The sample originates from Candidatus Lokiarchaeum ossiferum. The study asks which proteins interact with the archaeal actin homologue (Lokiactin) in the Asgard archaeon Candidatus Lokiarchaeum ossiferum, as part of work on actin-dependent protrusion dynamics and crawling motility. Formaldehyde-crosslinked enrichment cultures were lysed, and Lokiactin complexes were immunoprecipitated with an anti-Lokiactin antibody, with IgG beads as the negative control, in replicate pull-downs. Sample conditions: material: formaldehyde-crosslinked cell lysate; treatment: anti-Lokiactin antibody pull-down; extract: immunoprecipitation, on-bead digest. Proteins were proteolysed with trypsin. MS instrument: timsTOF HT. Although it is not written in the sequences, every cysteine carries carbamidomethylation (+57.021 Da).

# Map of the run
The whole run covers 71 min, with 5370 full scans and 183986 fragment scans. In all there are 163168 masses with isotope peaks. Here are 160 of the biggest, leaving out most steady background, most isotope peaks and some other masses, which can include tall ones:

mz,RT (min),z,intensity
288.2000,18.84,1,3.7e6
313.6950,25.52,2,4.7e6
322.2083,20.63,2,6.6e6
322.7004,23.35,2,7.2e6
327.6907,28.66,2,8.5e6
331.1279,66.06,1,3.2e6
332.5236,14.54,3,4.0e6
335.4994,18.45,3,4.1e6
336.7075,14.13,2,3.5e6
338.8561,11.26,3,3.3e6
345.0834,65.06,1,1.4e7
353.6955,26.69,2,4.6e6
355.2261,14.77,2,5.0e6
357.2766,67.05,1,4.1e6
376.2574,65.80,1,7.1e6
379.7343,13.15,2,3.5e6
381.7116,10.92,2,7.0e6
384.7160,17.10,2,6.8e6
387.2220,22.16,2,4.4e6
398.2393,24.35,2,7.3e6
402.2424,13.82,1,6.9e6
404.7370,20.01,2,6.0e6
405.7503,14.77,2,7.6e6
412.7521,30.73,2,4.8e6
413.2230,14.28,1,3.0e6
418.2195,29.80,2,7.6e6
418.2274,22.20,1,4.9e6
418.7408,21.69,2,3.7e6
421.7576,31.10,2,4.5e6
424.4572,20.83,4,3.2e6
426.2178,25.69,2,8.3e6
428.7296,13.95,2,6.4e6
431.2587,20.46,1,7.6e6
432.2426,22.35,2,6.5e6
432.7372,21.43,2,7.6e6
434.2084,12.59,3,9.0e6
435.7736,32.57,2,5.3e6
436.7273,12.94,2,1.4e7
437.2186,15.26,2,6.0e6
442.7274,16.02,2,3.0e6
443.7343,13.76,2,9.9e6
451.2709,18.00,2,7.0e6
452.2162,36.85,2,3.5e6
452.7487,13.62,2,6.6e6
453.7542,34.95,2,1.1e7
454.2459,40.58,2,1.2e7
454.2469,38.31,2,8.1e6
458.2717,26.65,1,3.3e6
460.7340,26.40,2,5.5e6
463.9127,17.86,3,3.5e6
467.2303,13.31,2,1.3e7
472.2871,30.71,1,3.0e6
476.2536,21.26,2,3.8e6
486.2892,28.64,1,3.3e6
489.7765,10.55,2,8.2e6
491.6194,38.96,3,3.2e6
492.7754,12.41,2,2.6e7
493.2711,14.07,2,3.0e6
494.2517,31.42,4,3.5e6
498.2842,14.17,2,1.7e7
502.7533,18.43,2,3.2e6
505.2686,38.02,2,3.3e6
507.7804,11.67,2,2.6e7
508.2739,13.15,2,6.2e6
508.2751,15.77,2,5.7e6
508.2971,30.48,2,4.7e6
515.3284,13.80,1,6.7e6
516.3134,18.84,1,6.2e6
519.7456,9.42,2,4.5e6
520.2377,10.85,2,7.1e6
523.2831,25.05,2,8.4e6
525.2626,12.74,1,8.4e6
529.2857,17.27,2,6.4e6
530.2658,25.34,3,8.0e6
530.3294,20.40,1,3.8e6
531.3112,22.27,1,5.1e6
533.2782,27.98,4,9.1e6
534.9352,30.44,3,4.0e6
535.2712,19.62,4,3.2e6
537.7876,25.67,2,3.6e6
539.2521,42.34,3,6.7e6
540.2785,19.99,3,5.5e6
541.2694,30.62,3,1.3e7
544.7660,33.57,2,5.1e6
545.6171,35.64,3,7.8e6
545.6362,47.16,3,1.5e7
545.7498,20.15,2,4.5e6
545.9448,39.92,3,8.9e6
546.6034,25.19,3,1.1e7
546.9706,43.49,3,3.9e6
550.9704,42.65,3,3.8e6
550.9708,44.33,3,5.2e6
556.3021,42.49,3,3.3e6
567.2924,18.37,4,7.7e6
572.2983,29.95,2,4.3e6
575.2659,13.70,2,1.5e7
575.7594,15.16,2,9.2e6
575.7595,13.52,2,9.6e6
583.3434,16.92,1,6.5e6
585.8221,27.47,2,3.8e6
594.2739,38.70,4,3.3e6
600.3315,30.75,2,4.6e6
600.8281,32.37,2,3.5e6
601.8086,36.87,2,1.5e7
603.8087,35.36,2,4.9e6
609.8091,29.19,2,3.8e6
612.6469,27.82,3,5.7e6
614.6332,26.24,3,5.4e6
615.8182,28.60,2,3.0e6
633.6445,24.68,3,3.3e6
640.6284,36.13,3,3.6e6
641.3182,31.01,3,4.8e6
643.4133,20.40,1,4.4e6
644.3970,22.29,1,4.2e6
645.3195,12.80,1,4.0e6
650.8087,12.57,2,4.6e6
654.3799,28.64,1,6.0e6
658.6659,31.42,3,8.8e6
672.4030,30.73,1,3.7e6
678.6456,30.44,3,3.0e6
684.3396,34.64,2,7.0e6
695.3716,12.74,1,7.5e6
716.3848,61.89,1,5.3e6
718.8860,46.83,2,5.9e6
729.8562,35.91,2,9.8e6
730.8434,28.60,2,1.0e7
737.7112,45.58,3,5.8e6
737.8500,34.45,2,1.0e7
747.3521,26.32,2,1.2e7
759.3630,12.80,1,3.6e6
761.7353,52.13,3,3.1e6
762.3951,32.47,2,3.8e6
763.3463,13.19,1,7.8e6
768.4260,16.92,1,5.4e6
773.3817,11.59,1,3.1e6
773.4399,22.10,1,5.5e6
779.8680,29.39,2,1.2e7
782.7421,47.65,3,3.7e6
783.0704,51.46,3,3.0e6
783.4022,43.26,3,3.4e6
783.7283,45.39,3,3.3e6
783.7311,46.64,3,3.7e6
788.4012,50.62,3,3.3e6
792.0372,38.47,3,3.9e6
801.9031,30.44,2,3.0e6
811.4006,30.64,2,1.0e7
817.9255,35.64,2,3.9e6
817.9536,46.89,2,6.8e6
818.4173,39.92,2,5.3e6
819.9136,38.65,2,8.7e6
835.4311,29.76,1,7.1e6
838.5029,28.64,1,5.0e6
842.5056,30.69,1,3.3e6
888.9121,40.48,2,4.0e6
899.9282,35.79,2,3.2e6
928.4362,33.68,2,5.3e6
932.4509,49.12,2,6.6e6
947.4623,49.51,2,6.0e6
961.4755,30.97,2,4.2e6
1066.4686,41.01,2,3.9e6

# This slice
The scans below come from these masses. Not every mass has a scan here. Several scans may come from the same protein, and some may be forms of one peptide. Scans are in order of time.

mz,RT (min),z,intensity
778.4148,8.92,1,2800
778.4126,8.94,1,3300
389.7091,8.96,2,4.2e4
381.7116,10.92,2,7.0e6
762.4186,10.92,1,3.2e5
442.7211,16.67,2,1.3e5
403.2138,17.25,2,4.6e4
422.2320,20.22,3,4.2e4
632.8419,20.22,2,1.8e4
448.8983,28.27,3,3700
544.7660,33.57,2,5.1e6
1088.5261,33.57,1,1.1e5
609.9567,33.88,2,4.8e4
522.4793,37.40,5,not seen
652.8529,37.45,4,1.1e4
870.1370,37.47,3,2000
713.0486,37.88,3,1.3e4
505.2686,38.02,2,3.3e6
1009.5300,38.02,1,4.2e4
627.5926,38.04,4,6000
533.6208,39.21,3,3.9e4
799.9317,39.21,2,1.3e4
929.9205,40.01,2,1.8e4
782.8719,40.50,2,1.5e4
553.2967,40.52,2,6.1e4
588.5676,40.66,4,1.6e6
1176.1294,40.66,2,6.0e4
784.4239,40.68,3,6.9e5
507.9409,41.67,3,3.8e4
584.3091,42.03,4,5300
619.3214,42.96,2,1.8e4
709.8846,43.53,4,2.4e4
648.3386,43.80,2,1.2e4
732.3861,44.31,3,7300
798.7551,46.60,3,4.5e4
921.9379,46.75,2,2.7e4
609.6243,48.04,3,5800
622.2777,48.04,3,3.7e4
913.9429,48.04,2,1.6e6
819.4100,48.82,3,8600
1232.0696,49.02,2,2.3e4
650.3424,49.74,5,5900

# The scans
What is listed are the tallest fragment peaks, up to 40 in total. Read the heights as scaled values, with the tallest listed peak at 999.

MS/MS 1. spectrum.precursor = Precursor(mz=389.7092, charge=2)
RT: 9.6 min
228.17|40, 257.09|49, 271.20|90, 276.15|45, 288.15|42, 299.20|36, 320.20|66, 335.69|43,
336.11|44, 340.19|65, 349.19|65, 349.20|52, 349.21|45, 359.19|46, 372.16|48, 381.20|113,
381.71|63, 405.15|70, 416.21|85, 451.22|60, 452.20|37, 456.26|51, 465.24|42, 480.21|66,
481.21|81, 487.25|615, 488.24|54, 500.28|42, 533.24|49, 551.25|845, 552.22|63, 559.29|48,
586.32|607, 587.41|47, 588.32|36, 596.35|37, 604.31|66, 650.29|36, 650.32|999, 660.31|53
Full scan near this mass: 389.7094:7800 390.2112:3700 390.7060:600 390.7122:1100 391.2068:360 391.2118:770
Matched peaks:
276.15 y(2) +EK
480.21 y(4) +GM[Oxidation]
551.25 y(5) +A
650.32 y(6) +V
228.17 b(2) +KV
299.20 b(3) +A
359.19 y(3)-CH4SO
416.21 y(4)-CH4SO
487.25 y(5)-CH4SO
533.24 y(5)-H2O
586.32 y(6)-CH4SO
381.20 precursor-NH3 2+
Top hit: KVAGM[Oxidation]EK - 95%

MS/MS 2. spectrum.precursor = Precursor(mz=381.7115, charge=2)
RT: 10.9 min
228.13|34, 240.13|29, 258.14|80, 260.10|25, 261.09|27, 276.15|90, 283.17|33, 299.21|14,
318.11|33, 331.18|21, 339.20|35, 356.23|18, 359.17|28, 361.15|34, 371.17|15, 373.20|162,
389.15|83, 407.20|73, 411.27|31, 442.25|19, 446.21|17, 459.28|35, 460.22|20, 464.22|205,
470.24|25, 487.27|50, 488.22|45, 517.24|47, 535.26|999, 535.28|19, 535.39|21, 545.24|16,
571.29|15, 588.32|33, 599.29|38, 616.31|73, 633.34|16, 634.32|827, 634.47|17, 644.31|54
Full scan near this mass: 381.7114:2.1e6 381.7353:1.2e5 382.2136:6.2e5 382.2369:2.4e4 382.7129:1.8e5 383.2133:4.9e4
Relative to scan 1, this peptide measures about 16.00 Da lighter. Recurring here: that scan's b(3) and y(2). Shifted by that mass: scan 1's y(4) to 464.22, y(5) to 535.26, y(6) to 634.32.
Matched peaks:
276.15 y(2) +EK
407.20 y(3) +M
464.22 y(4) +G
535.26 y(5) +A
634.32 y(6) +V
299.21 b(3) +KVA
356.23 b(4) +G
487.27 b(5) +M
616.31 b(6) +E
258.14 y(2)-H2O
446.21 y(4)-H2O
517.24 y(5)-H2O
339.20 b(4)-NH3
470.24 b(5)-NH3
599.29 b(6)-NH3
459.28 a(5)
588.32 a(6)
373.20 precursor-NH3 2+
228.13 internal VAG
260.10 internal AGM
318.11 internal GME
359.17 internal VAGM
389.15 internal AGME
Top hit: KVAGMEK - 99%

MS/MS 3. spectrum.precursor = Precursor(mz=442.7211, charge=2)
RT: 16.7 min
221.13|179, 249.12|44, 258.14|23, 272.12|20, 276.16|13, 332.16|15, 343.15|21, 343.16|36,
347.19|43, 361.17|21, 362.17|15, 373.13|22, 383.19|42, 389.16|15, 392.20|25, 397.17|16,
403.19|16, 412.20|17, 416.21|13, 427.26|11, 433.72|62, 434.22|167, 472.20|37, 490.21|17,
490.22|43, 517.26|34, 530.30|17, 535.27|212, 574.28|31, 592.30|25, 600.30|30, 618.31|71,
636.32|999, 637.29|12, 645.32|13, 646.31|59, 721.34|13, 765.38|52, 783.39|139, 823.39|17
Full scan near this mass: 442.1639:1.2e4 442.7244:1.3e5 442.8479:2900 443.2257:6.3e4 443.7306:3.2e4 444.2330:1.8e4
Matched peaks:
276.16 y(2) +EK
347.19 y(3) +A
434.22 y(4) +S
535.27 y(5) +T
636.32 y(6) +T
783.39 y(7) +F
392.20 y(7) 2+
249.12 b(2) +TF
416.21 y(4)-H2O
517.26 y(5)-H2O
618.31 y(6)-H2O
765.38 y(7)-H2O
383.19 y(7)-H2O 2+
332.16 b(3)-H2O
221.13 a(2)
433.72 precursor-H2O 2+
361.17 internal TTSA
Top hit: TFTTSAEK - 99%

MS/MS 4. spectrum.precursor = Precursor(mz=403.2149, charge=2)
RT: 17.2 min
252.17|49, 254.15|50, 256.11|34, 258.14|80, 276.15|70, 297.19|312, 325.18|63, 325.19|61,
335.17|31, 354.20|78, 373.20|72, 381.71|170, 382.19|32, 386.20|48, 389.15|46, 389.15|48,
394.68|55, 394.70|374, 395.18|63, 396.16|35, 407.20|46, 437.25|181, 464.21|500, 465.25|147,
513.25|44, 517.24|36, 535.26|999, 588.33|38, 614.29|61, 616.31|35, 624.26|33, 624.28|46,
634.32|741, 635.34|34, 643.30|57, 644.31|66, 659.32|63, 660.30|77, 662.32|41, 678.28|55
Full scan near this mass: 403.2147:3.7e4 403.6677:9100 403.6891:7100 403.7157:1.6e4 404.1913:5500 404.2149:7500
Against scan 2, this peptide measures about 43.01 Da heavier. The peaks in common include that scan's y(2), y(3), y(4), y(5) and y(6). Shifted by that mass: scan 2's b(6) to 659.32.
Matched peaks:
276.15 y(2) +EK
407.20 y(3) +M
464.21 y(4) +G
535.26 y(5) +A
634.32 y(6) +V
659.32 b(6)
258.14 y(2)-H2O
517.24 y(5)-H2O
616.31 y(6)-H2O
254.15 b(2)-NH3
325.19 b(3)-NH3
513.25 b(5)-NH3
394.70 precursor-NH3 2+
389.15 internal AGME
Top hit: [Carbamyl]-KVAGMEK - 90%

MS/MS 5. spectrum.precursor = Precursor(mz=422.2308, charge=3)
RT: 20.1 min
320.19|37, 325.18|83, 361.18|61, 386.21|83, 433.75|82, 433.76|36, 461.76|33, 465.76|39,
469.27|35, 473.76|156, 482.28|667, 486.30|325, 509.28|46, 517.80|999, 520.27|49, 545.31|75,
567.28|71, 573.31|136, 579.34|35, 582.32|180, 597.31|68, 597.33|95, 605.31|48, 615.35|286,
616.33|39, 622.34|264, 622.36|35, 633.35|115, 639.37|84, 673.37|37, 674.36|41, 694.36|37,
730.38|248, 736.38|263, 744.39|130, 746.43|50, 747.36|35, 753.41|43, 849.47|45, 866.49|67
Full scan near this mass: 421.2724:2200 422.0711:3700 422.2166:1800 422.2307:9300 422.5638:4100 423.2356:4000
Matched peaks:
386.21 y(3) +PNR
639.37 y(5) +PR
320.19 y(5) 2+
753.41 y(6) +N
866.49 y(7) +L
433.75 y(7) 2+
482.28 y(8) 2+ +P
517.80 y(9) 2+ +A
582.32 y(10) 2+ +E
622.34 y(5)-NH3
736.38 y(6)-NH3
849.47 y(7)-NH3
473.76 y(8)-NH3 2+
509.28 y(9)-NH3 2+
573.31 y(10)-H2O 2+
Top hit: TEAPLNPRPNR - 99%

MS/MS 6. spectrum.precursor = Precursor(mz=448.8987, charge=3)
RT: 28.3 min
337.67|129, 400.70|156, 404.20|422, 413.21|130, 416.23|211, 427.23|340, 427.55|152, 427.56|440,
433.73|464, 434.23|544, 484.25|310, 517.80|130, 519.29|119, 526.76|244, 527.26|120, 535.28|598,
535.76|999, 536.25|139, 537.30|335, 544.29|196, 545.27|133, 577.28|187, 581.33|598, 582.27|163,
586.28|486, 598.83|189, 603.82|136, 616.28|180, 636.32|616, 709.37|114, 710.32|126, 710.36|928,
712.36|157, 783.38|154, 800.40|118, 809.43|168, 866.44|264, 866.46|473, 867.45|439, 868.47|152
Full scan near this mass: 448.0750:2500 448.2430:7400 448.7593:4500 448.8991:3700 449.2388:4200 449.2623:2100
Compared with scan 3, the neutral mass is about 460.25 Da heavier. Shared peaks include that scan's y(4), y(5), y(6) and y(7). Shifted by that mass: scan 3's b(2) to 709.37 (b(6) here).
Matched peaks:
434.23 y(4)
535.28 y(5) +T
636.32 y(6) +T
783.38 y(7) +F
709.37 b(6)
535.76 y(10)-H2O 2+
536.25 y(10)-NH3 2+
544.29 b(5)-H2O
545.27 b(5)-NH3
526.76 b(10)-NH3 2+
Top hit: QKGFTFTTSAEK - 90%

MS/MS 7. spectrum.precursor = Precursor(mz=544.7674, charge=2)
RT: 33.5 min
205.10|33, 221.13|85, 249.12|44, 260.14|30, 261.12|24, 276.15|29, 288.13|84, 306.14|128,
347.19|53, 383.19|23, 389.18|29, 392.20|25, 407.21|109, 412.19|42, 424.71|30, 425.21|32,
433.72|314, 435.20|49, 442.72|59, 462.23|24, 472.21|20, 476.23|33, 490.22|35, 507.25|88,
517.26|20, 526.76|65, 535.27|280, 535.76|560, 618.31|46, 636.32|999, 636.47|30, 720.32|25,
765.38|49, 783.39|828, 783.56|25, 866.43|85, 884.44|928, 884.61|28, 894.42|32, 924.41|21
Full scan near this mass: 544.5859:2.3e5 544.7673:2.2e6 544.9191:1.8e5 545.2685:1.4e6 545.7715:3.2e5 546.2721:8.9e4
Against scan 3, the neutral mass is about 204.09 Da heavier. Recurring here: scan 3's y(2), y(3), y(5), y(6), y(7) and y(7) 2+.
Matched peaks:
276.15 y(2) +EK
347.19 y(3) +A
535.27 y(5) +TS
636.32 y(6) +T
783.39 y(7) +F
392.20 y(7) 2+
884.44 y(8) +T
442.72 y(8) 2+
205.10 b(2) +GF
306.14 b(3) +T
517.26 y(5)-H2O
618.31 y(6)-H2O
765.38 y(7)-H2O
383.19 y(7)-H2O 2+
866.43 y(8)-H2O
433.72 y(8)-H2O 2+
507.25 y(9)-H2O 2+
288.13 b(3)-H2O
435.20 b(4)-H2O
924.41 b(9)-H2O
535.76 precursor-H2O 2+
Top hit: GFTFTTSAEK - 99%

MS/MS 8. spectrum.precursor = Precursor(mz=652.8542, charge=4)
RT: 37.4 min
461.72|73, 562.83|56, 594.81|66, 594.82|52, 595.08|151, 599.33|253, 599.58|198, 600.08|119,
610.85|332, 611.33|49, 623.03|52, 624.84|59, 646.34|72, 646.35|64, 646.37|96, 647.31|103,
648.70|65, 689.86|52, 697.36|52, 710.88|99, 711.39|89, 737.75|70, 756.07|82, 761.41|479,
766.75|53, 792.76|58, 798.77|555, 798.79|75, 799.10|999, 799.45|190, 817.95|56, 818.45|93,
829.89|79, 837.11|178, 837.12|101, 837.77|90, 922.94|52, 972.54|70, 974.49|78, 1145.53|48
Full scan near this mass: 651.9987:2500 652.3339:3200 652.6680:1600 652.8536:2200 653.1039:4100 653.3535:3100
Matched peaks:
799.45 y(6)
610.85 y(10) 2+
646.37 y(11) 2+ +A
710.88 y(12) 2+ +E
761.41 y(13) 2+ +T
817.95 y(14) 2+ +L
972.54 y(17) 2+ +PVL
648.70 y(17) 3+
798.77 y(21) 3+
837.11 y(22) 3+ +D
974.49 b(9)
594.81 b(11) 2+ +LT
647.31 internal PSEHPV
799.10 y(21) 3+ M+1
Top hit: VDPSEHPVLLTEAPLNPRPNREK - 90%

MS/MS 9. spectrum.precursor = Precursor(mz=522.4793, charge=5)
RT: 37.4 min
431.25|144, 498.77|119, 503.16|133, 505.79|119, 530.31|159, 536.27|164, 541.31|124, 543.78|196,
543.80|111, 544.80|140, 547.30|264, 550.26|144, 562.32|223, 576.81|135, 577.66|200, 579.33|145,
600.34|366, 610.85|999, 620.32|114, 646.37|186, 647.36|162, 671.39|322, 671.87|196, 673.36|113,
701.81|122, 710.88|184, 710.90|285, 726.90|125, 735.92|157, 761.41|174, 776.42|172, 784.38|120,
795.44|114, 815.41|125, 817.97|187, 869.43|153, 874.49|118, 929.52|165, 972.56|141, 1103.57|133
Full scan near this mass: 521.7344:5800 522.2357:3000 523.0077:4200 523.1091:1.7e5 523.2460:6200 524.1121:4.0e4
Same neutral mass as scan 8, in a different charge state and at about the same time. Recurring here: that scan's y(10) 2+, y(11) 2+, y(12) 2+, y(13) 2+, y(14) 2+ and y(17) 2+.
Matched peaks:
505.79 y(8) 2+
562.32 y(9) 2+ +L
610.85 y(10) 2+ +P
646.37 y(11) 2+ +A
431.25 y(11) 3+
710.88 y(12) 2+ +E
761.41 y(13) 2+ +T
817.97 y(14) 2+ +L
874.49 y(15) 2+ +L
972.56 y(17) 2+ +PV
Top hit: VDPSEHPVLLTEAPLNPRPNREK - 90%

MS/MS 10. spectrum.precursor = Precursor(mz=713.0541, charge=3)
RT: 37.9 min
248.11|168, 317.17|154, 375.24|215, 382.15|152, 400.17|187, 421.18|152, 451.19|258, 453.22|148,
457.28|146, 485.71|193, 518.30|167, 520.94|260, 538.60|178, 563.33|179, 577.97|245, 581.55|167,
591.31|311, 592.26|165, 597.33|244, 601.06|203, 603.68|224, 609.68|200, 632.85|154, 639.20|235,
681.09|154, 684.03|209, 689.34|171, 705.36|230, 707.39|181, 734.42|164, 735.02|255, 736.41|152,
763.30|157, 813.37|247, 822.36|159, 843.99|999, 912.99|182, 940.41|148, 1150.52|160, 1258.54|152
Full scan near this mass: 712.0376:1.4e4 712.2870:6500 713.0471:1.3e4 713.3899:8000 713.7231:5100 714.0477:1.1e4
Matched peaks:
632.85 y(11) 2+
843.99 y(15) 2+
451.19 b(4)
707.39 precursor-NH3 3+
Top hit: PSEHPVLLTEAPLNPRPNR - 60%

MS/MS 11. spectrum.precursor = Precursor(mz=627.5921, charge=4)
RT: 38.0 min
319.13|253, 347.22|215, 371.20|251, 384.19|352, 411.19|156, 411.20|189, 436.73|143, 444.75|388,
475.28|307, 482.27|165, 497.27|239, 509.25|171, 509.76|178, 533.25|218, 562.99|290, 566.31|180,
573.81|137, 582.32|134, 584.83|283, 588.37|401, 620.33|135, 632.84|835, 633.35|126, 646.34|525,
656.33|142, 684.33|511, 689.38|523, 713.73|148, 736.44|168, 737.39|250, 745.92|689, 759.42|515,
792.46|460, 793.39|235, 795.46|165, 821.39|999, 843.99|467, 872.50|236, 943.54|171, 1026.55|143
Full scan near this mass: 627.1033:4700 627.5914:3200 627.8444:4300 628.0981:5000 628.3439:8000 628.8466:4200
Matched peaks:
482.27 y(8) 2+
582.32 y(10) 2+ +EA
632.84 y(11) 2+ +T
689.38 y(12) 2+ +L
745.92 y(13) 2+ +L
795.46 y(14) 2+ +V
843.99 y(15) 2+ +P
562.99 y(15) 3+
371.20 b(3) +RVD
684.33 b(6) +PSE
821.39 b(7) +H
411.20 b(7) 2+
509.25 b(9) 2+ +PV
737.39 b(13) 2+
573.81 y(10)-NH3 2+
793.39 a(7)
509.76 b(9) 2+ M+1
Top hit: RVDPSEHPVLLTEAPLNPRPNR - 90%

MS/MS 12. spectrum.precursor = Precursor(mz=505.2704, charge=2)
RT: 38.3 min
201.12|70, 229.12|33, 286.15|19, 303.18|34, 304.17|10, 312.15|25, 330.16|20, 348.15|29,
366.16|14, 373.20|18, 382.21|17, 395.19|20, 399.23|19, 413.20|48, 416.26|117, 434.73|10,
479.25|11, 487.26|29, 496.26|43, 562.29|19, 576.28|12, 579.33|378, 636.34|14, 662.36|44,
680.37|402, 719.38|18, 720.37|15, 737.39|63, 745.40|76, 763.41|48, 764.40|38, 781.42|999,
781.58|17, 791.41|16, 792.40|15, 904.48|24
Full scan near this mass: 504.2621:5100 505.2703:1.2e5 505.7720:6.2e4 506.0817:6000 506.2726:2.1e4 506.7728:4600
Matched peaks:
303.18 y(2) +QR
416.26 y(3) +L
579.33 y(4) +Y
680.37 y(5) +T
781.42 y(6) +T
229.12 b(2) +DI
330.16 b(3) +T
286.15 y(2)-NH3
399.23 y(3)-NH3
562.29 y(4)-NH3
662.36 y(5)-H2O
763.41 y(6)-H2O
764.40 y(6)-NH3
382.21 y(6)-H2O 2+
312.15 b(3)-H2O
413.20 b(4)-H2O
576.28 b(5)-H2O
201.12 a(2)
496.26 precursor-H2O 2+
348.15 internal TTY-H2O
366.16 internal TTY
479.25 internal ITTY
Top hit: DITTYLQR - 99%

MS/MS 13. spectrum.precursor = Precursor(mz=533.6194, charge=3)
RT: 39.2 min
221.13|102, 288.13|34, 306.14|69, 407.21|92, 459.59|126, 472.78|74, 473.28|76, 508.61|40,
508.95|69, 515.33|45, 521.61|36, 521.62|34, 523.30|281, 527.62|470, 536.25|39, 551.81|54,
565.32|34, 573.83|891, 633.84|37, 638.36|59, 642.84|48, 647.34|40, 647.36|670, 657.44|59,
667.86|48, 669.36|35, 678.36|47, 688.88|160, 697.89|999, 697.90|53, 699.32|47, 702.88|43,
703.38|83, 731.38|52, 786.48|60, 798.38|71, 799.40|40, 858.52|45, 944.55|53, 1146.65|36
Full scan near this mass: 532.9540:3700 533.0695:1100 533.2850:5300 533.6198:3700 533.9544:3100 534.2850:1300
Relative to scan 7, the neutral mass is about 510.32 Da heavier. Shifted by that mass, divided by the ion's charge: scan 7's y(2) to 786.48 (y(6) here), y(6) to 1146.65 (y(10) here), y(7) 2+ to 647.36 (y(11) 2+ here), y(8) 2+ to 697.89 (y(12) 2+ here).
Matched peaks:
515.33 y(4)
657.44 y(5) +K[Methyl]
786.48 y(6) +E
944.55 y(8) +SA
472.78 y(8) 2+
523.30 y(9) 2+ +T
1146.65 y(10) +T
573.83 y(10) 2+
647.36 y(11) 2+ +F
697.89 y(12) 2+ +T
638.36 y(11)-H2O 2+
688.88 y(12)-H2O 2+
536.25 b(5)-H2O
527.62 precursor-H2O 3+
Top hit: GFTFTTSAEK[Methyl]QIVR - 85%

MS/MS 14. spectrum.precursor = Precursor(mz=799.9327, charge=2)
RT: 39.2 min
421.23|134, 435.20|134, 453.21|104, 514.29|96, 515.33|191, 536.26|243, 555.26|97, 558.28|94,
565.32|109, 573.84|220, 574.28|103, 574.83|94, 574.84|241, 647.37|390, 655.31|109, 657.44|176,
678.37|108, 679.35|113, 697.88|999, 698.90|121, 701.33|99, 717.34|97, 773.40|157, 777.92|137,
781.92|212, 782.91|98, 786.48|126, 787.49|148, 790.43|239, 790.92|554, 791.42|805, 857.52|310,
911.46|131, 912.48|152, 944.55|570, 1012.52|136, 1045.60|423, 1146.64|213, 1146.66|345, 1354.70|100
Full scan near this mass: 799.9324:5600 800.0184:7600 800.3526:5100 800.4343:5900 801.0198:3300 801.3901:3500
Same neutral mass as scan 13, in a different charge state and at about the same time. The peaks in common include scan 13's y(4), y(5), y(6), y(8), y(10), y(10) 2+, y(11) 2+ and y(12) 2+.
Matched peaks:
515.33 y(4)
657.44 y(5) +K[Methyl]
786.48 y(6) +E
857.52 y(7) +A
944.55 y(8) +S
1045.60 y(9) +T
1146.64 y(10) +T
573.84 y(10) 2+
647.37 y(11) 2+ +F
697.88 y(12) 2+ +T
453.21 b(4)
655.31 b(6) +TT
514.29 y(9)-H2O 2+
565.32 y(10)-NH3 2+
435.20 b(4)-H2O
536.26 b(5)-H2O
790.92 precursor-H2O 2+
791.42 precursor-NH3 2+
Top hit: GFTFTTSAEK[Methyl]QIVR - 85%

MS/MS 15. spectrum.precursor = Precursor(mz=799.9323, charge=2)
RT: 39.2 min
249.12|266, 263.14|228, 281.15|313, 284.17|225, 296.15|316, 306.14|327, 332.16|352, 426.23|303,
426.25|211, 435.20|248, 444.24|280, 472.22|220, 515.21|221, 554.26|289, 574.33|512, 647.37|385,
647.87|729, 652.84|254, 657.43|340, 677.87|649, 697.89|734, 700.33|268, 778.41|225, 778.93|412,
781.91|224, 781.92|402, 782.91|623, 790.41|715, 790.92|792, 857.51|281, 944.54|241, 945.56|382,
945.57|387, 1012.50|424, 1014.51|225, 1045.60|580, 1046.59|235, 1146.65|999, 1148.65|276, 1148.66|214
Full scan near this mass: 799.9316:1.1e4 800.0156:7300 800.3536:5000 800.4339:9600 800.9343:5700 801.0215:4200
Same precursor as scan 14 and at about the same time. The peaks in common include scan 14's y(5), y(7), y(8), y(9), y(10), y(11) 2+ and y(12) 2+.
Matched peaks:
657.43 y(5)
857.51 y(7) +AE
944.54 y(8) +S
1045.60 y(9) +T
1146.65 y(10) +T
647.37 y(11) 2+ +F
697.89 y(12) 2+ +T
306.14 b(3) +GFT
554.26 b(5) +FT
435.20 b(4)-H2O
790.92 precursor-H2O 2+
Top hit: GFTFTTSAEK[Methyl]QIVR - 75%; else GFTFTTSAEKQIVR[Methyl] - 5%

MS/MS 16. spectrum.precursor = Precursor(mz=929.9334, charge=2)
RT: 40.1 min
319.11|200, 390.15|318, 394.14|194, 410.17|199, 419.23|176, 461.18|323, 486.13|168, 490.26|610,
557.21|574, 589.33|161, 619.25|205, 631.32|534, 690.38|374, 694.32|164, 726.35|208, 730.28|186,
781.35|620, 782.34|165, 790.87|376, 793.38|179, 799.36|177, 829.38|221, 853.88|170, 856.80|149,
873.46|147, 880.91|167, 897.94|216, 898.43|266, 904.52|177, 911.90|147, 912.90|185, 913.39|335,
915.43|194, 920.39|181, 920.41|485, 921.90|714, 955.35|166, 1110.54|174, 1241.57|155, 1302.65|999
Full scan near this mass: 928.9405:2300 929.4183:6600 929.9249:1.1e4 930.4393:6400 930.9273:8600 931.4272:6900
Matched peaks:
490.26 y(4)
589.33 y(5) +V
690.38 y(6) +T
904.52 y(8) +TI
1302.65 y(12)
410.17 b(3) +VYM[Oxidation]
557.21 b(4) +M[Oxidation]
955.35 b(8)
Top hit: VYM[Oxidation]M[Oxidation]PDGETITVSVER - 90%

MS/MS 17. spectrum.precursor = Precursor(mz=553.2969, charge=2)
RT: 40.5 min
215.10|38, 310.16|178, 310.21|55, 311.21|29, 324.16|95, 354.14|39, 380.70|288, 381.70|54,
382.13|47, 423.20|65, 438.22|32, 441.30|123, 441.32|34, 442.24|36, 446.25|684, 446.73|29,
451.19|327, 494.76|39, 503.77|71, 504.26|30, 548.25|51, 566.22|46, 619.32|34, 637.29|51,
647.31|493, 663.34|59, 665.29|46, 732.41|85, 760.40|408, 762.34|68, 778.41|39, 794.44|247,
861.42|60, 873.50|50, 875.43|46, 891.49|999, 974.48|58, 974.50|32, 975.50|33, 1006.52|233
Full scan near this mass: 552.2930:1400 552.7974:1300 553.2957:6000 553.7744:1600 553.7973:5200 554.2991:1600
Matched peaks:
441.30 y(4)
794.44 y(7) +SEH
891.49 y(8) +P
446.25 y(8) 2+
1006.52 y(9) +D
503.77 y(9) 2+
665.29 b(6)
762.34 b(7) +P
861.42 b(8) +V
974.50 b(9) +L
494.76 y(9)-H2O 2+
310.21 internal PVL
354.14 internal SEH
451.19 internal PSEH
548.25 internal PSEHP
647.31 internal PSEHPV
975.50 b(9) M+1
Top hit: VDPSEHPVLL - 99%

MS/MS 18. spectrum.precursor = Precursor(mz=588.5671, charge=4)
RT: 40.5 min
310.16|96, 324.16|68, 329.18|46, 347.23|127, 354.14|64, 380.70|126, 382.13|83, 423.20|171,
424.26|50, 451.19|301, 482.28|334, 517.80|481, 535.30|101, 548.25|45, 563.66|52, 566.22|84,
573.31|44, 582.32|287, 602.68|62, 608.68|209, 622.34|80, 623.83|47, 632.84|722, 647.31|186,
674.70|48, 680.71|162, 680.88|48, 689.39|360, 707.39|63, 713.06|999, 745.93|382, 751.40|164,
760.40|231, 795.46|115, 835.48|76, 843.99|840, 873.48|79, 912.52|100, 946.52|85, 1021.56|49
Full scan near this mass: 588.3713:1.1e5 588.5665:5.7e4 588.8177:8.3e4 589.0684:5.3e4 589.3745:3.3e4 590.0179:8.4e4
Against scan 11, the neutral mass is about 156.10 Da lighter. Recurring here: scan 11's y(8) 2+, y(10) 2+, y(11) 2+, y(12) 2+, y(13) 2+, y(14) 2+ and y(15) 2+.
Matched peaks:
482.28 y(8) 2+
517.80 y(9) 2+ +A
582.32 y(10) 2+ +E
632.84 y(11) 2+ +T
689.39 y(12) 2+ +L
745.93 y(13) 2+ +L
795.46 y(14) 2+ +V
843.99 y(15) 2+ +P
912.52 y(16) 2+ +H
608.68 y(16) 3+
680.71 y(18) 3+ +SE
713.06 y(19) 3+ +P
751.40 y(20) 3+ +D
622.34 y(5)-NH3
946.52 y(8)-NH3
573.31 y(10)-H2O 2+
623.83 y(11)-H2O 2+
835.48 y(15)-NH3 2+
354.14 internal SEH
451.19 internal PSEH
548.25 internal PSEHP
647.31 internal PSEHPV
Top hit: VDPSEHPVLLTEAPLNPRPNR - 99%

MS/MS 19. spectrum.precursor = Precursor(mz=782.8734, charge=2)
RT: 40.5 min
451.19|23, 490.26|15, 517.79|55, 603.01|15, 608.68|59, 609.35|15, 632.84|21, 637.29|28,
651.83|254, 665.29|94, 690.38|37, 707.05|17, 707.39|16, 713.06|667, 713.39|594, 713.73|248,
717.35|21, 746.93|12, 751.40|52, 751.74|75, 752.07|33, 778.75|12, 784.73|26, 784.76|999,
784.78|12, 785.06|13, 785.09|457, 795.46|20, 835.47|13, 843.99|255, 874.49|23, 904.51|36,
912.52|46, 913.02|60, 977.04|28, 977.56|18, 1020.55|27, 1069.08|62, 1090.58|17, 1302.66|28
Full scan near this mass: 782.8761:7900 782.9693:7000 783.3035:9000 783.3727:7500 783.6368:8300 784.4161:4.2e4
Against scan 16, the neutral mass is about 294.12 Da lighter. Recurring here: that scan's y(4), y(6), y(8) and y(12).
Matched peaks:
490.26 y(4)
690.38 y(6) +TV
904.51 y(8) +TI
1090.58 y(10) +GE
1302.66 y(12) +PD
651.83 y(12) 2+
717.35 y(13) 2+ +M
Top hit: MMPDGETITVSVER - 85%

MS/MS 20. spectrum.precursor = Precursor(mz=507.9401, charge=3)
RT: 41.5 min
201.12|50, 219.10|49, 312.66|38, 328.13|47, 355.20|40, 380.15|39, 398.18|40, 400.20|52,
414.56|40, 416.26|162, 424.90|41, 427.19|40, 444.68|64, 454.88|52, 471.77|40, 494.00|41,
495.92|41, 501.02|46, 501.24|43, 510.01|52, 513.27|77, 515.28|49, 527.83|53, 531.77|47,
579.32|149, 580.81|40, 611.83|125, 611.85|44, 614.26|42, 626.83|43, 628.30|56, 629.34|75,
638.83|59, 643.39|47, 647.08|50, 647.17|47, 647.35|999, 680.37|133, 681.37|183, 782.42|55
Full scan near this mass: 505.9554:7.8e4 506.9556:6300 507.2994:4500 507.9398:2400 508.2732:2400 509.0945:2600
Against scan 12, the neutral mass is about 512.27 Da heavier. Shared peaks include that scan's y(3), y(4) and y(5).
Matched peaks:
416.26 y(3) +LQR
579.32 y(4) +Y
680.37 y(5) +T
611.83 y(10) 2+
647.35 y(11) 2+ +A
513.27 b(5)
628.30 b(6) +D
638.83 y(11)-NH3 2+
400.20 internal AGRD
Top hit: DLAGRDITTYLQR - 99%

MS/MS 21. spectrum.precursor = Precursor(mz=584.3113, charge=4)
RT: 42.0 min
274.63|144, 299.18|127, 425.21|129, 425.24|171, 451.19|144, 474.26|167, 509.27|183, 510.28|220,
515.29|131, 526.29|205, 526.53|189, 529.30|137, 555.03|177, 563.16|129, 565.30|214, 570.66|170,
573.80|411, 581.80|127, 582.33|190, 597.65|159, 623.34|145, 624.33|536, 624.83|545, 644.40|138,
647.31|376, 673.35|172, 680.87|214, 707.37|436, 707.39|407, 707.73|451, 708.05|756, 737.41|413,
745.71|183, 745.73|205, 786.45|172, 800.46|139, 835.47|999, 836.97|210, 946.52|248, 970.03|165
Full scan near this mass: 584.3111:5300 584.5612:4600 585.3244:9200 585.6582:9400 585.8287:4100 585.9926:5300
Matched peaks:
425.24 y(7) 2+
946.52 y(8) +P
509.27 y(9) 2+ +A
573.80 y(10) 2+ +E
624.33 y(11) 2+ +T
680.87 y(12) 2+ +L
737.41 y(13) 2+ +L
835.47 y(15) 2+ +PV
707.39 y(19) 3+
745.73 y(20) 3+ +D
647.31 internal PSEHPV
624.83 y(11) 2+ M+1
Top hit: VDPSEHPVLLTEAPLN[Ammonia-loss]PRPNR - 35%; else VDPSEHPVLLTEAPLNPRPN[Ammonia-loss]R - 35%

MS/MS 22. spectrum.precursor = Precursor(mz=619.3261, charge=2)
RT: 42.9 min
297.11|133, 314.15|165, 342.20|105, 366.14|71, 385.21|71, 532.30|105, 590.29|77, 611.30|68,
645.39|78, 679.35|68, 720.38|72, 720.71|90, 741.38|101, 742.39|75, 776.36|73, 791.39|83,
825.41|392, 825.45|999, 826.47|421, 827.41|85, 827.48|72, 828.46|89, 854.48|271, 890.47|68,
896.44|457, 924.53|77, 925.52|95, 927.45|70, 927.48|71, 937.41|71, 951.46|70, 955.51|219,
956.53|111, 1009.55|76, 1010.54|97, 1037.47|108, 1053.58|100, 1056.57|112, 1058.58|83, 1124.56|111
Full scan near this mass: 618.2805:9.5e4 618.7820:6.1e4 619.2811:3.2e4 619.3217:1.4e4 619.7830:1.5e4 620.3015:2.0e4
Matched peaks:
825.41 y(7)
896.44 y(8) +A
1009.55 y(9) +L
1124.56 y(10) +D
342.20 b(3) +LDL
741.38 b(7)
854.48 b(8) +I
955.51 b(9) +T
1056.57 b(10) +T
Top hit: LDLAGRDITTY - 99%

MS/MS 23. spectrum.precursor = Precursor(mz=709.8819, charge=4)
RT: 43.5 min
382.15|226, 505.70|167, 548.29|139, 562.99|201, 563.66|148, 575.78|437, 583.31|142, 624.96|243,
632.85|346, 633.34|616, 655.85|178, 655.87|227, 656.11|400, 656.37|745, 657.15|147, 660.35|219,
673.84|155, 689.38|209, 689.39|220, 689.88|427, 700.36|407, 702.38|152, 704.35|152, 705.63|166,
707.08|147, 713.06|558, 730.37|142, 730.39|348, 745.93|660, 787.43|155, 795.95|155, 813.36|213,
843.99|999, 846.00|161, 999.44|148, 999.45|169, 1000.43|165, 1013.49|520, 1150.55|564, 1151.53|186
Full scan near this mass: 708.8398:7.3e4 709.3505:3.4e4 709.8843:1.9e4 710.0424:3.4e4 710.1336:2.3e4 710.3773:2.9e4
Relative to scan 11, this peptide measures about 329.16 Da heavier. Recurring here: scan 11's y(11) 2+, y(12) 2+, y(13) 2+, y(15) 2+ and y(15) 3+. Moved by the same mass, divided by the ion's charge: that scan's b(3) to 700.36 (b(6) here), b(6) to 1013.49 (b(9) here), b(7) to 1150.55 (b(10) here), b(7) 2+ to 575.78 (b(10) 2+ here), b(9) 2+ to 673.84 (b(12) 2+ here).
Matched peaks:
632.85 y(11) 2+
689.39 y(12) 2+ +L
745.93 y(13) 2+ +L
843.99 y(15) 2+ +PV
562.99 y(15) 3+
713.06 y(19) 3+
655.87 y(23) 4+
700.36 b(6)
1013.49 b(9) +PSE
1150.55 b(10) +H
575.78 b(10) 2+
673.84 b(12) 2+ +PV
730.37 b(13) 2+ +L
705.63 precursor-NH3 4+
656.11 y(23) 4+ M+1
656.37 y(23) 4+ M+2
Top hit: TDLRVDPSEHPVLLTEAPLNPRPNR - 90%

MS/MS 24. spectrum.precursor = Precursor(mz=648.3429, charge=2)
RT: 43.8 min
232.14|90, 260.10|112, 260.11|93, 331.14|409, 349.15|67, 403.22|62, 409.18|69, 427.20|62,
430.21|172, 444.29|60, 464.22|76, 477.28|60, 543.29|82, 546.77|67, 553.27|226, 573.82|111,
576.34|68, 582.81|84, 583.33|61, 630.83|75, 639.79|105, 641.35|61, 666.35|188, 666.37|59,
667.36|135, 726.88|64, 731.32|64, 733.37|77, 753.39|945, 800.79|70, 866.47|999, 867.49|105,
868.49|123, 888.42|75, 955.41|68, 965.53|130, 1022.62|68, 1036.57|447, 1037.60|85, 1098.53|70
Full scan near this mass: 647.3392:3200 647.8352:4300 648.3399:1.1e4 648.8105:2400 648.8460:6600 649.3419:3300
Matched peaks:
232.14 y(2) +GR
553.27 y(5) +YAS
666.35 y(6) +L
753.39 y(7) +S
866.47 y(8) +L
965.53 y(9) +V
1036.57 y(10) +A
582.81 y(11) 2+ +Q
260.11 b(2) +MQ
331.14 b(3) +A
430.21 b(4) +V
543.29 b(5) +L
573.82 y(11)-H2O 2+
Top hit: MQAVLSLYASGR - 99%

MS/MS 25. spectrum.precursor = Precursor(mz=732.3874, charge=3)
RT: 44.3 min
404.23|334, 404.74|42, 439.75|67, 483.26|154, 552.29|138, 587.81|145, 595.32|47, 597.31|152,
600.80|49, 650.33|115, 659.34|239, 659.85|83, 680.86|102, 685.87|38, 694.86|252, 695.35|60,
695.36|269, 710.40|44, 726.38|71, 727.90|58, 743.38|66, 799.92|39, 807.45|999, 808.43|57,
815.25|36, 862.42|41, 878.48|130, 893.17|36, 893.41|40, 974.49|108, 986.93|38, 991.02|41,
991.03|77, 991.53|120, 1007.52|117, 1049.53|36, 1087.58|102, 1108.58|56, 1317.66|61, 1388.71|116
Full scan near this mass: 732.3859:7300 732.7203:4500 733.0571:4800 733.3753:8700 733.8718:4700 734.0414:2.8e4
Relative to scan 8, this peptide measures about 413.25 Da lighter. Shared peaks include that scan's b(9). Moved by the same mass, divided by the ion's charge: scan 8's y(10) 2+ to 404.23 (y(7) 2+ here), y(11) 2+ to 439.75 (y(8) 2+ here).
Matched peaks:
483.26 y(4)
597.31 y(5) +N
710.40 y(6) +L
807.45 y(7) +P
404.23 y(7) 2+
878.48 y(8) +A
439.75 y(8) 2+
1007.52 y(9) +E
1108.58 y(10) +T
991.03 y(18) 2+
974.49 b(9)
1087.58 b(10) +L
1317.66 b(12) +TE
659.34 b(12) 2+
1388.71 b(13) +A
694.86 b(13) 2+
743.38 b(14) 2+ +P
799.92 b(15) 2+ +L
650.33 b(12)-H2O 2+
726.38 precursor-H2O 3+
695.36 b(13) 2+ M+1
991.53 y(18) 2+ M+1
Top hit: VDPSEHPVLLTEAPLNPRPN - 90%

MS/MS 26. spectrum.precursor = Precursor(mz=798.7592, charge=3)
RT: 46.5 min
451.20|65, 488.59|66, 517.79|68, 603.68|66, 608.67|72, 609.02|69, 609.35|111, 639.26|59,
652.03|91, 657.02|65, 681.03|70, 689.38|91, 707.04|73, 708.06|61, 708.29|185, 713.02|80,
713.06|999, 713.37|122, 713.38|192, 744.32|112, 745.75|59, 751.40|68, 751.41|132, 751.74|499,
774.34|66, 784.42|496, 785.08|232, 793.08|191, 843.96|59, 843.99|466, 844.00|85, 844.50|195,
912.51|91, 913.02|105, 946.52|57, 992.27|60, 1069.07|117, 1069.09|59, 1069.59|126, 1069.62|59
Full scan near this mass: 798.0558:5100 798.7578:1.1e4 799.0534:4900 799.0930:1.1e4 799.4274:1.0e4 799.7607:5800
Matched peaks:
689.38 y(12) 2+
843.99 y(15) 2+ +PVL
912.51 y(16) 2+ +H
1069.09 y(19) 2+ +PSE
713.06 y(19) 3+
751.40 y(20) 3+ +D
708.29 b(6)
946.52 y(8)-NH3
793.08 precursor-NH3 3+
1069.59 y(19) 2+ M+1
Top hit: [Carbamyl]-VDPSEHPVLLTEAPLNPRPNR - 35%

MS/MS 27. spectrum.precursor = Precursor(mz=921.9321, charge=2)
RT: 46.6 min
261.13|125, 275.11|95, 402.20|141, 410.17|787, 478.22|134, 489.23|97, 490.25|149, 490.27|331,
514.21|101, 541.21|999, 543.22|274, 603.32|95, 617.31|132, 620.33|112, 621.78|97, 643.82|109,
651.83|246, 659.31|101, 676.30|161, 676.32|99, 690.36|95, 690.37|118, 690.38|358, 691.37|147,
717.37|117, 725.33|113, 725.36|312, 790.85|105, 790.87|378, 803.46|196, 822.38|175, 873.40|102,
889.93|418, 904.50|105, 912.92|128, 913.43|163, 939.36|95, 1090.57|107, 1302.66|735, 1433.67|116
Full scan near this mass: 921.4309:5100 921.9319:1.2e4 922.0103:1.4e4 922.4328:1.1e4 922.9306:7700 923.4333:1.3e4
Relative to scan 16, the neutral mass is about 16.00 Da lighter. Recurring here: scan 16's b(3), y(4), y(6), y(8) and y(12). Moved by the same mass: that scan's b(4) to 541.21, b(8) to 939.36.
Matched peaks:
490.27 y(4)
690.38 y(6) +TV
803.46 y(7) +I
904.50 y(8) +T
1090.57 y(10) +GE
1302.66 y(12) +PD
651.83 y(12) 2+
1433.67 y(13) +M
790.87 y(14) 2+ +M[Oxidation]
410.17 b(3) +VYM[Oxidation]
541.21 b(4) +M
939.36 b(8)
889.93 precursor-CH4SO 2+
912.92 precursor-H2O 2+
913.43 precursor-NH3 2+
Top hit: VYM[Oxidation]MPDGETITVSVER - 85%; else VYMM[Oxidation]PDGETITVSVER - 15%

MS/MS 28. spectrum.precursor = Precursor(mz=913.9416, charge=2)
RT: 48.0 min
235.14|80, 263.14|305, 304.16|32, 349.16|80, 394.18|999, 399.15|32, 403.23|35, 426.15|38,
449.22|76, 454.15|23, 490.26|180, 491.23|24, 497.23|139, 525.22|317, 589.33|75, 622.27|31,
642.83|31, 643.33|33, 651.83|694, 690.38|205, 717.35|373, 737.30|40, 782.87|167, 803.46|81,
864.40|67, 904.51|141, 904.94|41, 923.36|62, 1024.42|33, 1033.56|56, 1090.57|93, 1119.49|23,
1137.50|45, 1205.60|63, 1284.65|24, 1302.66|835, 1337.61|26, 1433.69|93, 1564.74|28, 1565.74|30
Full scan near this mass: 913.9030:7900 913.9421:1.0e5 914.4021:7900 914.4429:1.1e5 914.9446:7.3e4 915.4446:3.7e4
Relative to scan 27, this peptide measures about 15.98 Da lighter. Shared peaks include scan 27's y(4), y(6), y(7), y(8), y(10), y(12), y(12) 2+ and y(13). Shifted by that mass, divided by the ion's charge: scan 27's b(4) to 525.22, b(8) to 923.36, y(14) 2+ to 782.87.
Matched peaks:
304.16 y(2) +ER
403.23 y(3) +V
490.26 y(4) +S
589.33 y(5) +V
690.38 y(6) +T
803.46 y(7) +I
904.51 y(8) +T
1033.56 y(9) +E
1090.57 y(10) +G
1205.60 y(11) +D
1302.66 y(12) +P
651.83 y(12) 2+
1433.69 y(13) +M
717.35 y(13) 2+
1564.74 y(14) +M
782.87 y(14) 2+
864.40 y(15) 2+ +Y
263.14 b(2) +VY
394.18 b(3) +M
525.22 b(4) +M
622.27 b(5) +P
737.30 b(6) +D
923.36 b(8) +GE
1024.42 b(9) +T
1137.50 b(10) +I
1337.61 b(12) +TV
1284.65 y(12)-H2O
642.83 y(12)-H2O 2+
1119.49 b(10)-H2O
235.14 a(2)
497.23 a(4)
904.94 precursor-H2O 2+
399.15 internal PDGE
426.15 internal YMM
643.33 y(12)-H2O 2+ M+1
1565.74 y(14) M+1
Top hit: VYMMPDGETITVSVER - 99%

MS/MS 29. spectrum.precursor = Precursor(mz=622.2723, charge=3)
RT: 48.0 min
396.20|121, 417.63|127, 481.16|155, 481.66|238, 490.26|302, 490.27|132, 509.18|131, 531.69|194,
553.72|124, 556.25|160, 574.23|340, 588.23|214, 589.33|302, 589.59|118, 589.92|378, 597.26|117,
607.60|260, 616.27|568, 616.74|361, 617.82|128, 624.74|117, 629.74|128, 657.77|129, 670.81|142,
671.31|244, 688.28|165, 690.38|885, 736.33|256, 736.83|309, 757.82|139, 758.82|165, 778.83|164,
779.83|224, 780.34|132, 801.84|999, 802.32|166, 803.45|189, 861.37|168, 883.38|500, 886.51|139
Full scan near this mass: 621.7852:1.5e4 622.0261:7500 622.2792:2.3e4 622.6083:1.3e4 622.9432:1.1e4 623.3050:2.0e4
Compared with scan 28, the neutral mass is about 37.93 Da heavier. Recurring here: scan 28's y(4), y(5) and y(6). Shifted by that mass, divided by the ion's charge: scan 28's y(12) 2+ to 670.81, y(13) 2+ to 736.33, y(14) 2+ to 801.84, y(15) 2+ to 883.38.
Matched peaks:
490.26 y(4)
589.33 y(5) +V
690.38 y(6) +T
670.81 y(12) 2+
736.33 y(13) 2+ +M
801.84 y(14) 2+ +M
883.38 y(15) 2+ +Y
616.27 precursor-H2O 3+
736.83 y(13) 2+ M+1
Top hit: VYMMPDGETITVSVER with a calcium ion in place of two protons (+37.947 Da) (unlocalised) - 90%

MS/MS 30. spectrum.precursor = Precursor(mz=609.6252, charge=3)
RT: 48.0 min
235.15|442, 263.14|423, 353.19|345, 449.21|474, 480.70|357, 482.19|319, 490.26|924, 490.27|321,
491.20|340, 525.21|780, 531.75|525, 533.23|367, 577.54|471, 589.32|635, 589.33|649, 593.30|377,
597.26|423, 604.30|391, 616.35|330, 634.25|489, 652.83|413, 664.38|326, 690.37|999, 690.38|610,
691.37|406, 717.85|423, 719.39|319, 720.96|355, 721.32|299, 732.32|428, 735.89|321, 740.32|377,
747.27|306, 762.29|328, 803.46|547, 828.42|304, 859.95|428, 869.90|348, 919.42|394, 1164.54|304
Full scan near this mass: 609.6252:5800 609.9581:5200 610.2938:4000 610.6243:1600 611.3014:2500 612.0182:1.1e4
Same neutral mass as scan 28, in a different charge state and at about the same time. Shared peaks include that scan's b(2), b(4), y(4), y(5), y(6) and y(7).
Matched peaks:
490.26 y(4)
589.33 y(5) +V
690.38 y(6) +T
803.46 y(7) +I
263.14 b(2) +VY
525.21 b(4) +MM
Top hit: VYMMPDGETITVSVER - 90%

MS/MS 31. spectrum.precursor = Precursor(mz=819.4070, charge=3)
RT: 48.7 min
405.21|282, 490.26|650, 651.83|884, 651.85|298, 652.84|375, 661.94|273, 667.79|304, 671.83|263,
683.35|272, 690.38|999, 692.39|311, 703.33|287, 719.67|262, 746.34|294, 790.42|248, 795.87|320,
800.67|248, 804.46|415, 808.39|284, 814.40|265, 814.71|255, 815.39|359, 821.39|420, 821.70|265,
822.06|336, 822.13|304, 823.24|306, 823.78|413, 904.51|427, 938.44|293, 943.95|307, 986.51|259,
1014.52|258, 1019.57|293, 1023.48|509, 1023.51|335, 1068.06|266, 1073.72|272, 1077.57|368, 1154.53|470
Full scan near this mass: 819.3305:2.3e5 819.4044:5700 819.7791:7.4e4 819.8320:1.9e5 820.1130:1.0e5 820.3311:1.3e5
Matched peaks:
490.26 y(4)
690.38 y(6) +TV
904.51 y(8) +TI
651.83 y(12) 2+
1023.51 b(9)
1154.53 b(10) +M
703.33 b(13)-H2O 2+
Top hit: VAGMEK[Methyl]VYMMPDGETITVSVER - 20%; else VAGME[Methyl]KVYMMPDGETITVSVER - 15%

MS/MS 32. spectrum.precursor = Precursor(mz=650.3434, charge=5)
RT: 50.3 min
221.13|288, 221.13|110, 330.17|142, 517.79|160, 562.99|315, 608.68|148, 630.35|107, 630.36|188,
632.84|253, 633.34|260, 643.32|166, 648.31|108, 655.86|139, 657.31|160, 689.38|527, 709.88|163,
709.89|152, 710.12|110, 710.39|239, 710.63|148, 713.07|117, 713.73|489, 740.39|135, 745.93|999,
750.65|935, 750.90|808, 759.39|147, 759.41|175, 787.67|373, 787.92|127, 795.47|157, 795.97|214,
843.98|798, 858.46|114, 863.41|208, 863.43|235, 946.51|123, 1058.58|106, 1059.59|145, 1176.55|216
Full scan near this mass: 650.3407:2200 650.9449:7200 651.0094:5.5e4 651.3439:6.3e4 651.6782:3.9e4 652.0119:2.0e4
Against scan 23, the neutral mass is about 411.18 Da heavier. The peaks in common include scan 23's y(11) 2+, y(12) 2+, y(13) 2+, y(15) 2+, y(15) 3+ and y(19) 3+.
Matched peaks:
517.79 y(9) 2+
632.84 y(11) 2+ +TE
689.38 y(12) 2+ +L
745.93 y(13) 2+ +L
795.47 y(14) 2+ +V
843.98 y(15) 2+ +P
562.99 y(15) 3+
608.68 y(16) 3+ +H
713.07 y(19) 3+ +PSE
648.31 b(11) 2+
946.51 y(8)-NH3
221.13 a(2)
330.17 internal TDL
633.34 y(11) 2+ M+1
795.97 y(14) 2+ M+1
Top hit: TFYTDLRVDPSEHPVLLTEAPLNPRPNR - 90%

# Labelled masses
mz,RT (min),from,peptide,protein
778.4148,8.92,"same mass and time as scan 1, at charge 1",KVAGM[Oxidation]EK,"Actin, cytoplasmic 2 (A0ABY6HUK8)"
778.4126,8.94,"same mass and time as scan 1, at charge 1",KVAGM[Oxidation]EK,"Actin, cytoplasmic 2 (A0ABY6HUK8)"
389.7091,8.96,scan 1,KVAGM[Oxidation]EK,"Actin, cytoplasmic 2 (A0ABY6HUK8)"
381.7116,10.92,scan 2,KVAGMEK,"Actin, cytoplasmic 2 (A0ABY6HUK8)"
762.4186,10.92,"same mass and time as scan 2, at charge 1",KVAGMEK,"Actin, cytoplasmic 2 (A0ABY6HUK8)"
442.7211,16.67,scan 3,TFTTSAEK,"Actin, cytoplasmic 2 (A0ABY6HUK8)"
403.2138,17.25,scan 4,[Carbamyl]-KVAGMEK,"Actin, cytoplasmic 2 (A0ABY6HUK8)"
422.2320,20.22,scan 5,TEAPLNPRPNR,"Actin, cytoplasmic 2 (A0ABY6HUK8)"
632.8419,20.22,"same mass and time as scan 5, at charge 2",TEAPLNPRPNR,"Actin, cytoplasmic 2 (A0ABY6HUK8)"
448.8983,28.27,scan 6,QKGFTFTTSAEK,"Actin, cytoplasmic 2 (A0ABY6HUK8)"
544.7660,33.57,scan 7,GFTFTTSAEK,"Actin, cytoplasmic 2 (A0ABY6HUK8)"
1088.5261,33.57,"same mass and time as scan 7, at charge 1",GFTFTTSAEK,"Actin, cytoplasmic 2 (A0ABY6HUK8)"
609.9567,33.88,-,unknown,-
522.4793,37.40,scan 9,VDPSEHPVLLTEAPLNPRPNREK,"Actin, cytoplasmic 2 (A0ABY6HUK8)"
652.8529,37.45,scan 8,VDPSEHPVLLTEAPLNPRPNREK,"Actin, cytoplasmic 2 (A0ABY6HUK8)"
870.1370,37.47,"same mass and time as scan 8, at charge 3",VDPSEHPVLLTEAPLNPRPNREK,"Actin, cytoplasmic 2 (A0ABY6HUK8)"
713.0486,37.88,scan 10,PSEHPVLLTEAPLNPRPNR (uncertain),"Actin, cytoplasmic 2 (A0ABY6HUK8), if the peptide is right"
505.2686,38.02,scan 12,DITTYLQR,"Actin, cytoplasmic 2 (A0ABY6HUK8)"
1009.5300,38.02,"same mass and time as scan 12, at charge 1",DITTYLQR,"Actin, cytoplasmic 2 (A0ABY6HUK8)"
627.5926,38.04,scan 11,RVDPSEHPVLLTEAPLNPRPNR,"Actin, cytoplasmic 2 (A0ABY6HUK8)"
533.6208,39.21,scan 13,GFTFTTSAEK[Methyl]QIVR,"Actin, cytoplasmic 2 (A0ABY6HUK8)"
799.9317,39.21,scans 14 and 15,GFTFTTSAEK[Methyl]QIVR,"Actin, cytoplasmic 2 (A0ABY6HUK8)"
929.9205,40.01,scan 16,VYM[Oxidation]M[Oxidation]PDGETITVSVER,"Actin, cytoplasmic 2 (A0ABY6HUK8)"
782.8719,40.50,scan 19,MMPDGETITVSVER,"Actin, cytoplasmic 2 (A0ABY6HUK8)"
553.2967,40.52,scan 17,VDPSEHPVLL,"Actin, cytoplasmic 2 (A0ABY6HUK8)"
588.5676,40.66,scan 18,VDPSEHPVLLTEAPLNPRPNR,"Actin, cytoplasmic 2 (A0ABY6HUK8)"
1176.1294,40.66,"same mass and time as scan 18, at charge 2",VDPSEHPVLLTEAPLNPRPNR,"Actin, cytoplasmic 2 (A0ABY6HUK8)"
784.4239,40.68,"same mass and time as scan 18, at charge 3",VDPSEHPVLLTEAPLNPRPNR,"Actin, cytoplasmic 2 (A0ABY6HUK8)"
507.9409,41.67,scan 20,DLAGRDITTYLQR,"Actin, cytoplasmic 2 (A0ABY6HUK8)"
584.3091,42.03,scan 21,VDPSEHPVLLTEAPLN[Ammonia-loss]PRPNR (only a guess),"Actin, cytoplasmic 2 (A0ABY6HUK8), if the peptide is right"
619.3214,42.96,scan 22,LDLAGRDITTY,"Actin, cytoplasmic 2 (A0ABY6HUK8)"
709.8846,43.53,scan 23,TDLRVDPSEHPVLLTEAPLNPRPNR,"Actin, cytoplasmic 2 (A0ABY6HUK8)"
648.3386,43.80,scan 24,MQAVLSLYASGR,"Actin, cytoplasmic 2 (A0ABY6HUK8)"
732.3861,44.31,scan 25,VDPSEHPVLLTEAPLNPRPN,"Actin, cytoplasmic 2 (A0ABY6HUK8)"
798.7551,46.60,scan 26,[Carbamyl]-VDPSEHPVLLTEAPLNPRPNR (only a guess),"Actin, cytoplasmic 2 (A0ABY6HUK8), if the peptide is right"
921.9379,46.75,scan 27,VYM[Oxidation]MPDGETITVSVER (site uncertain),"Actin, cytoplasmic 2 (A0ABY6HUK8)"
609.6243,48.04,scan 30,VYMMPDGETITVSVER,"Actin, cytoplasmic 2 (A0ABY6HUK8)"
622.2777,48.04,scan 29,"VYMMPDGETITVSVER and a calcium ion in place of two protons (+37.947 Da), position not fixed by the fragments","Actin, cytoplasmic 2 (A0ABY6HUK8)"
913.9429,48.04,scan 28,VYMMPDGETITVSVER,"Actin, cytoplasmic 2 (A0ABY6HUK8)"
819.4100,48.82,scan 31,VAGMEK[Methyl]VYMMPDGETITVSVER (only a guess),"Actin, cytoplasmic 2 (A0ABY6HUK8), if the peptide is right"
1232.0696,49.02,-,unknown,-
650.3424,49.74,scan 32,TFYTDLRVDPSEHPVLLTEAPLNPRPNR,"Actin, cytoplasmic 2 (A0ABY6HUK8)"

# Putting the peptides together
- Scans 1, 2, 3, 4, 5, 6, 7, 8, 9, 11, 12, 13, 14, 16, 17, 18, 19, 20, 22, 23, 24, 25, 27, 28, 29, 30 and 32: 19 peptides of Actin, cytoplasmic 2 (NEF87_003313, A0ABY6HUK8). These scans cover residues 92-121, 139-150, 181-194, 198-213 and 235-257 of its 377 residues. Scans 10, 15, 21, 26 and 31 may belong here too.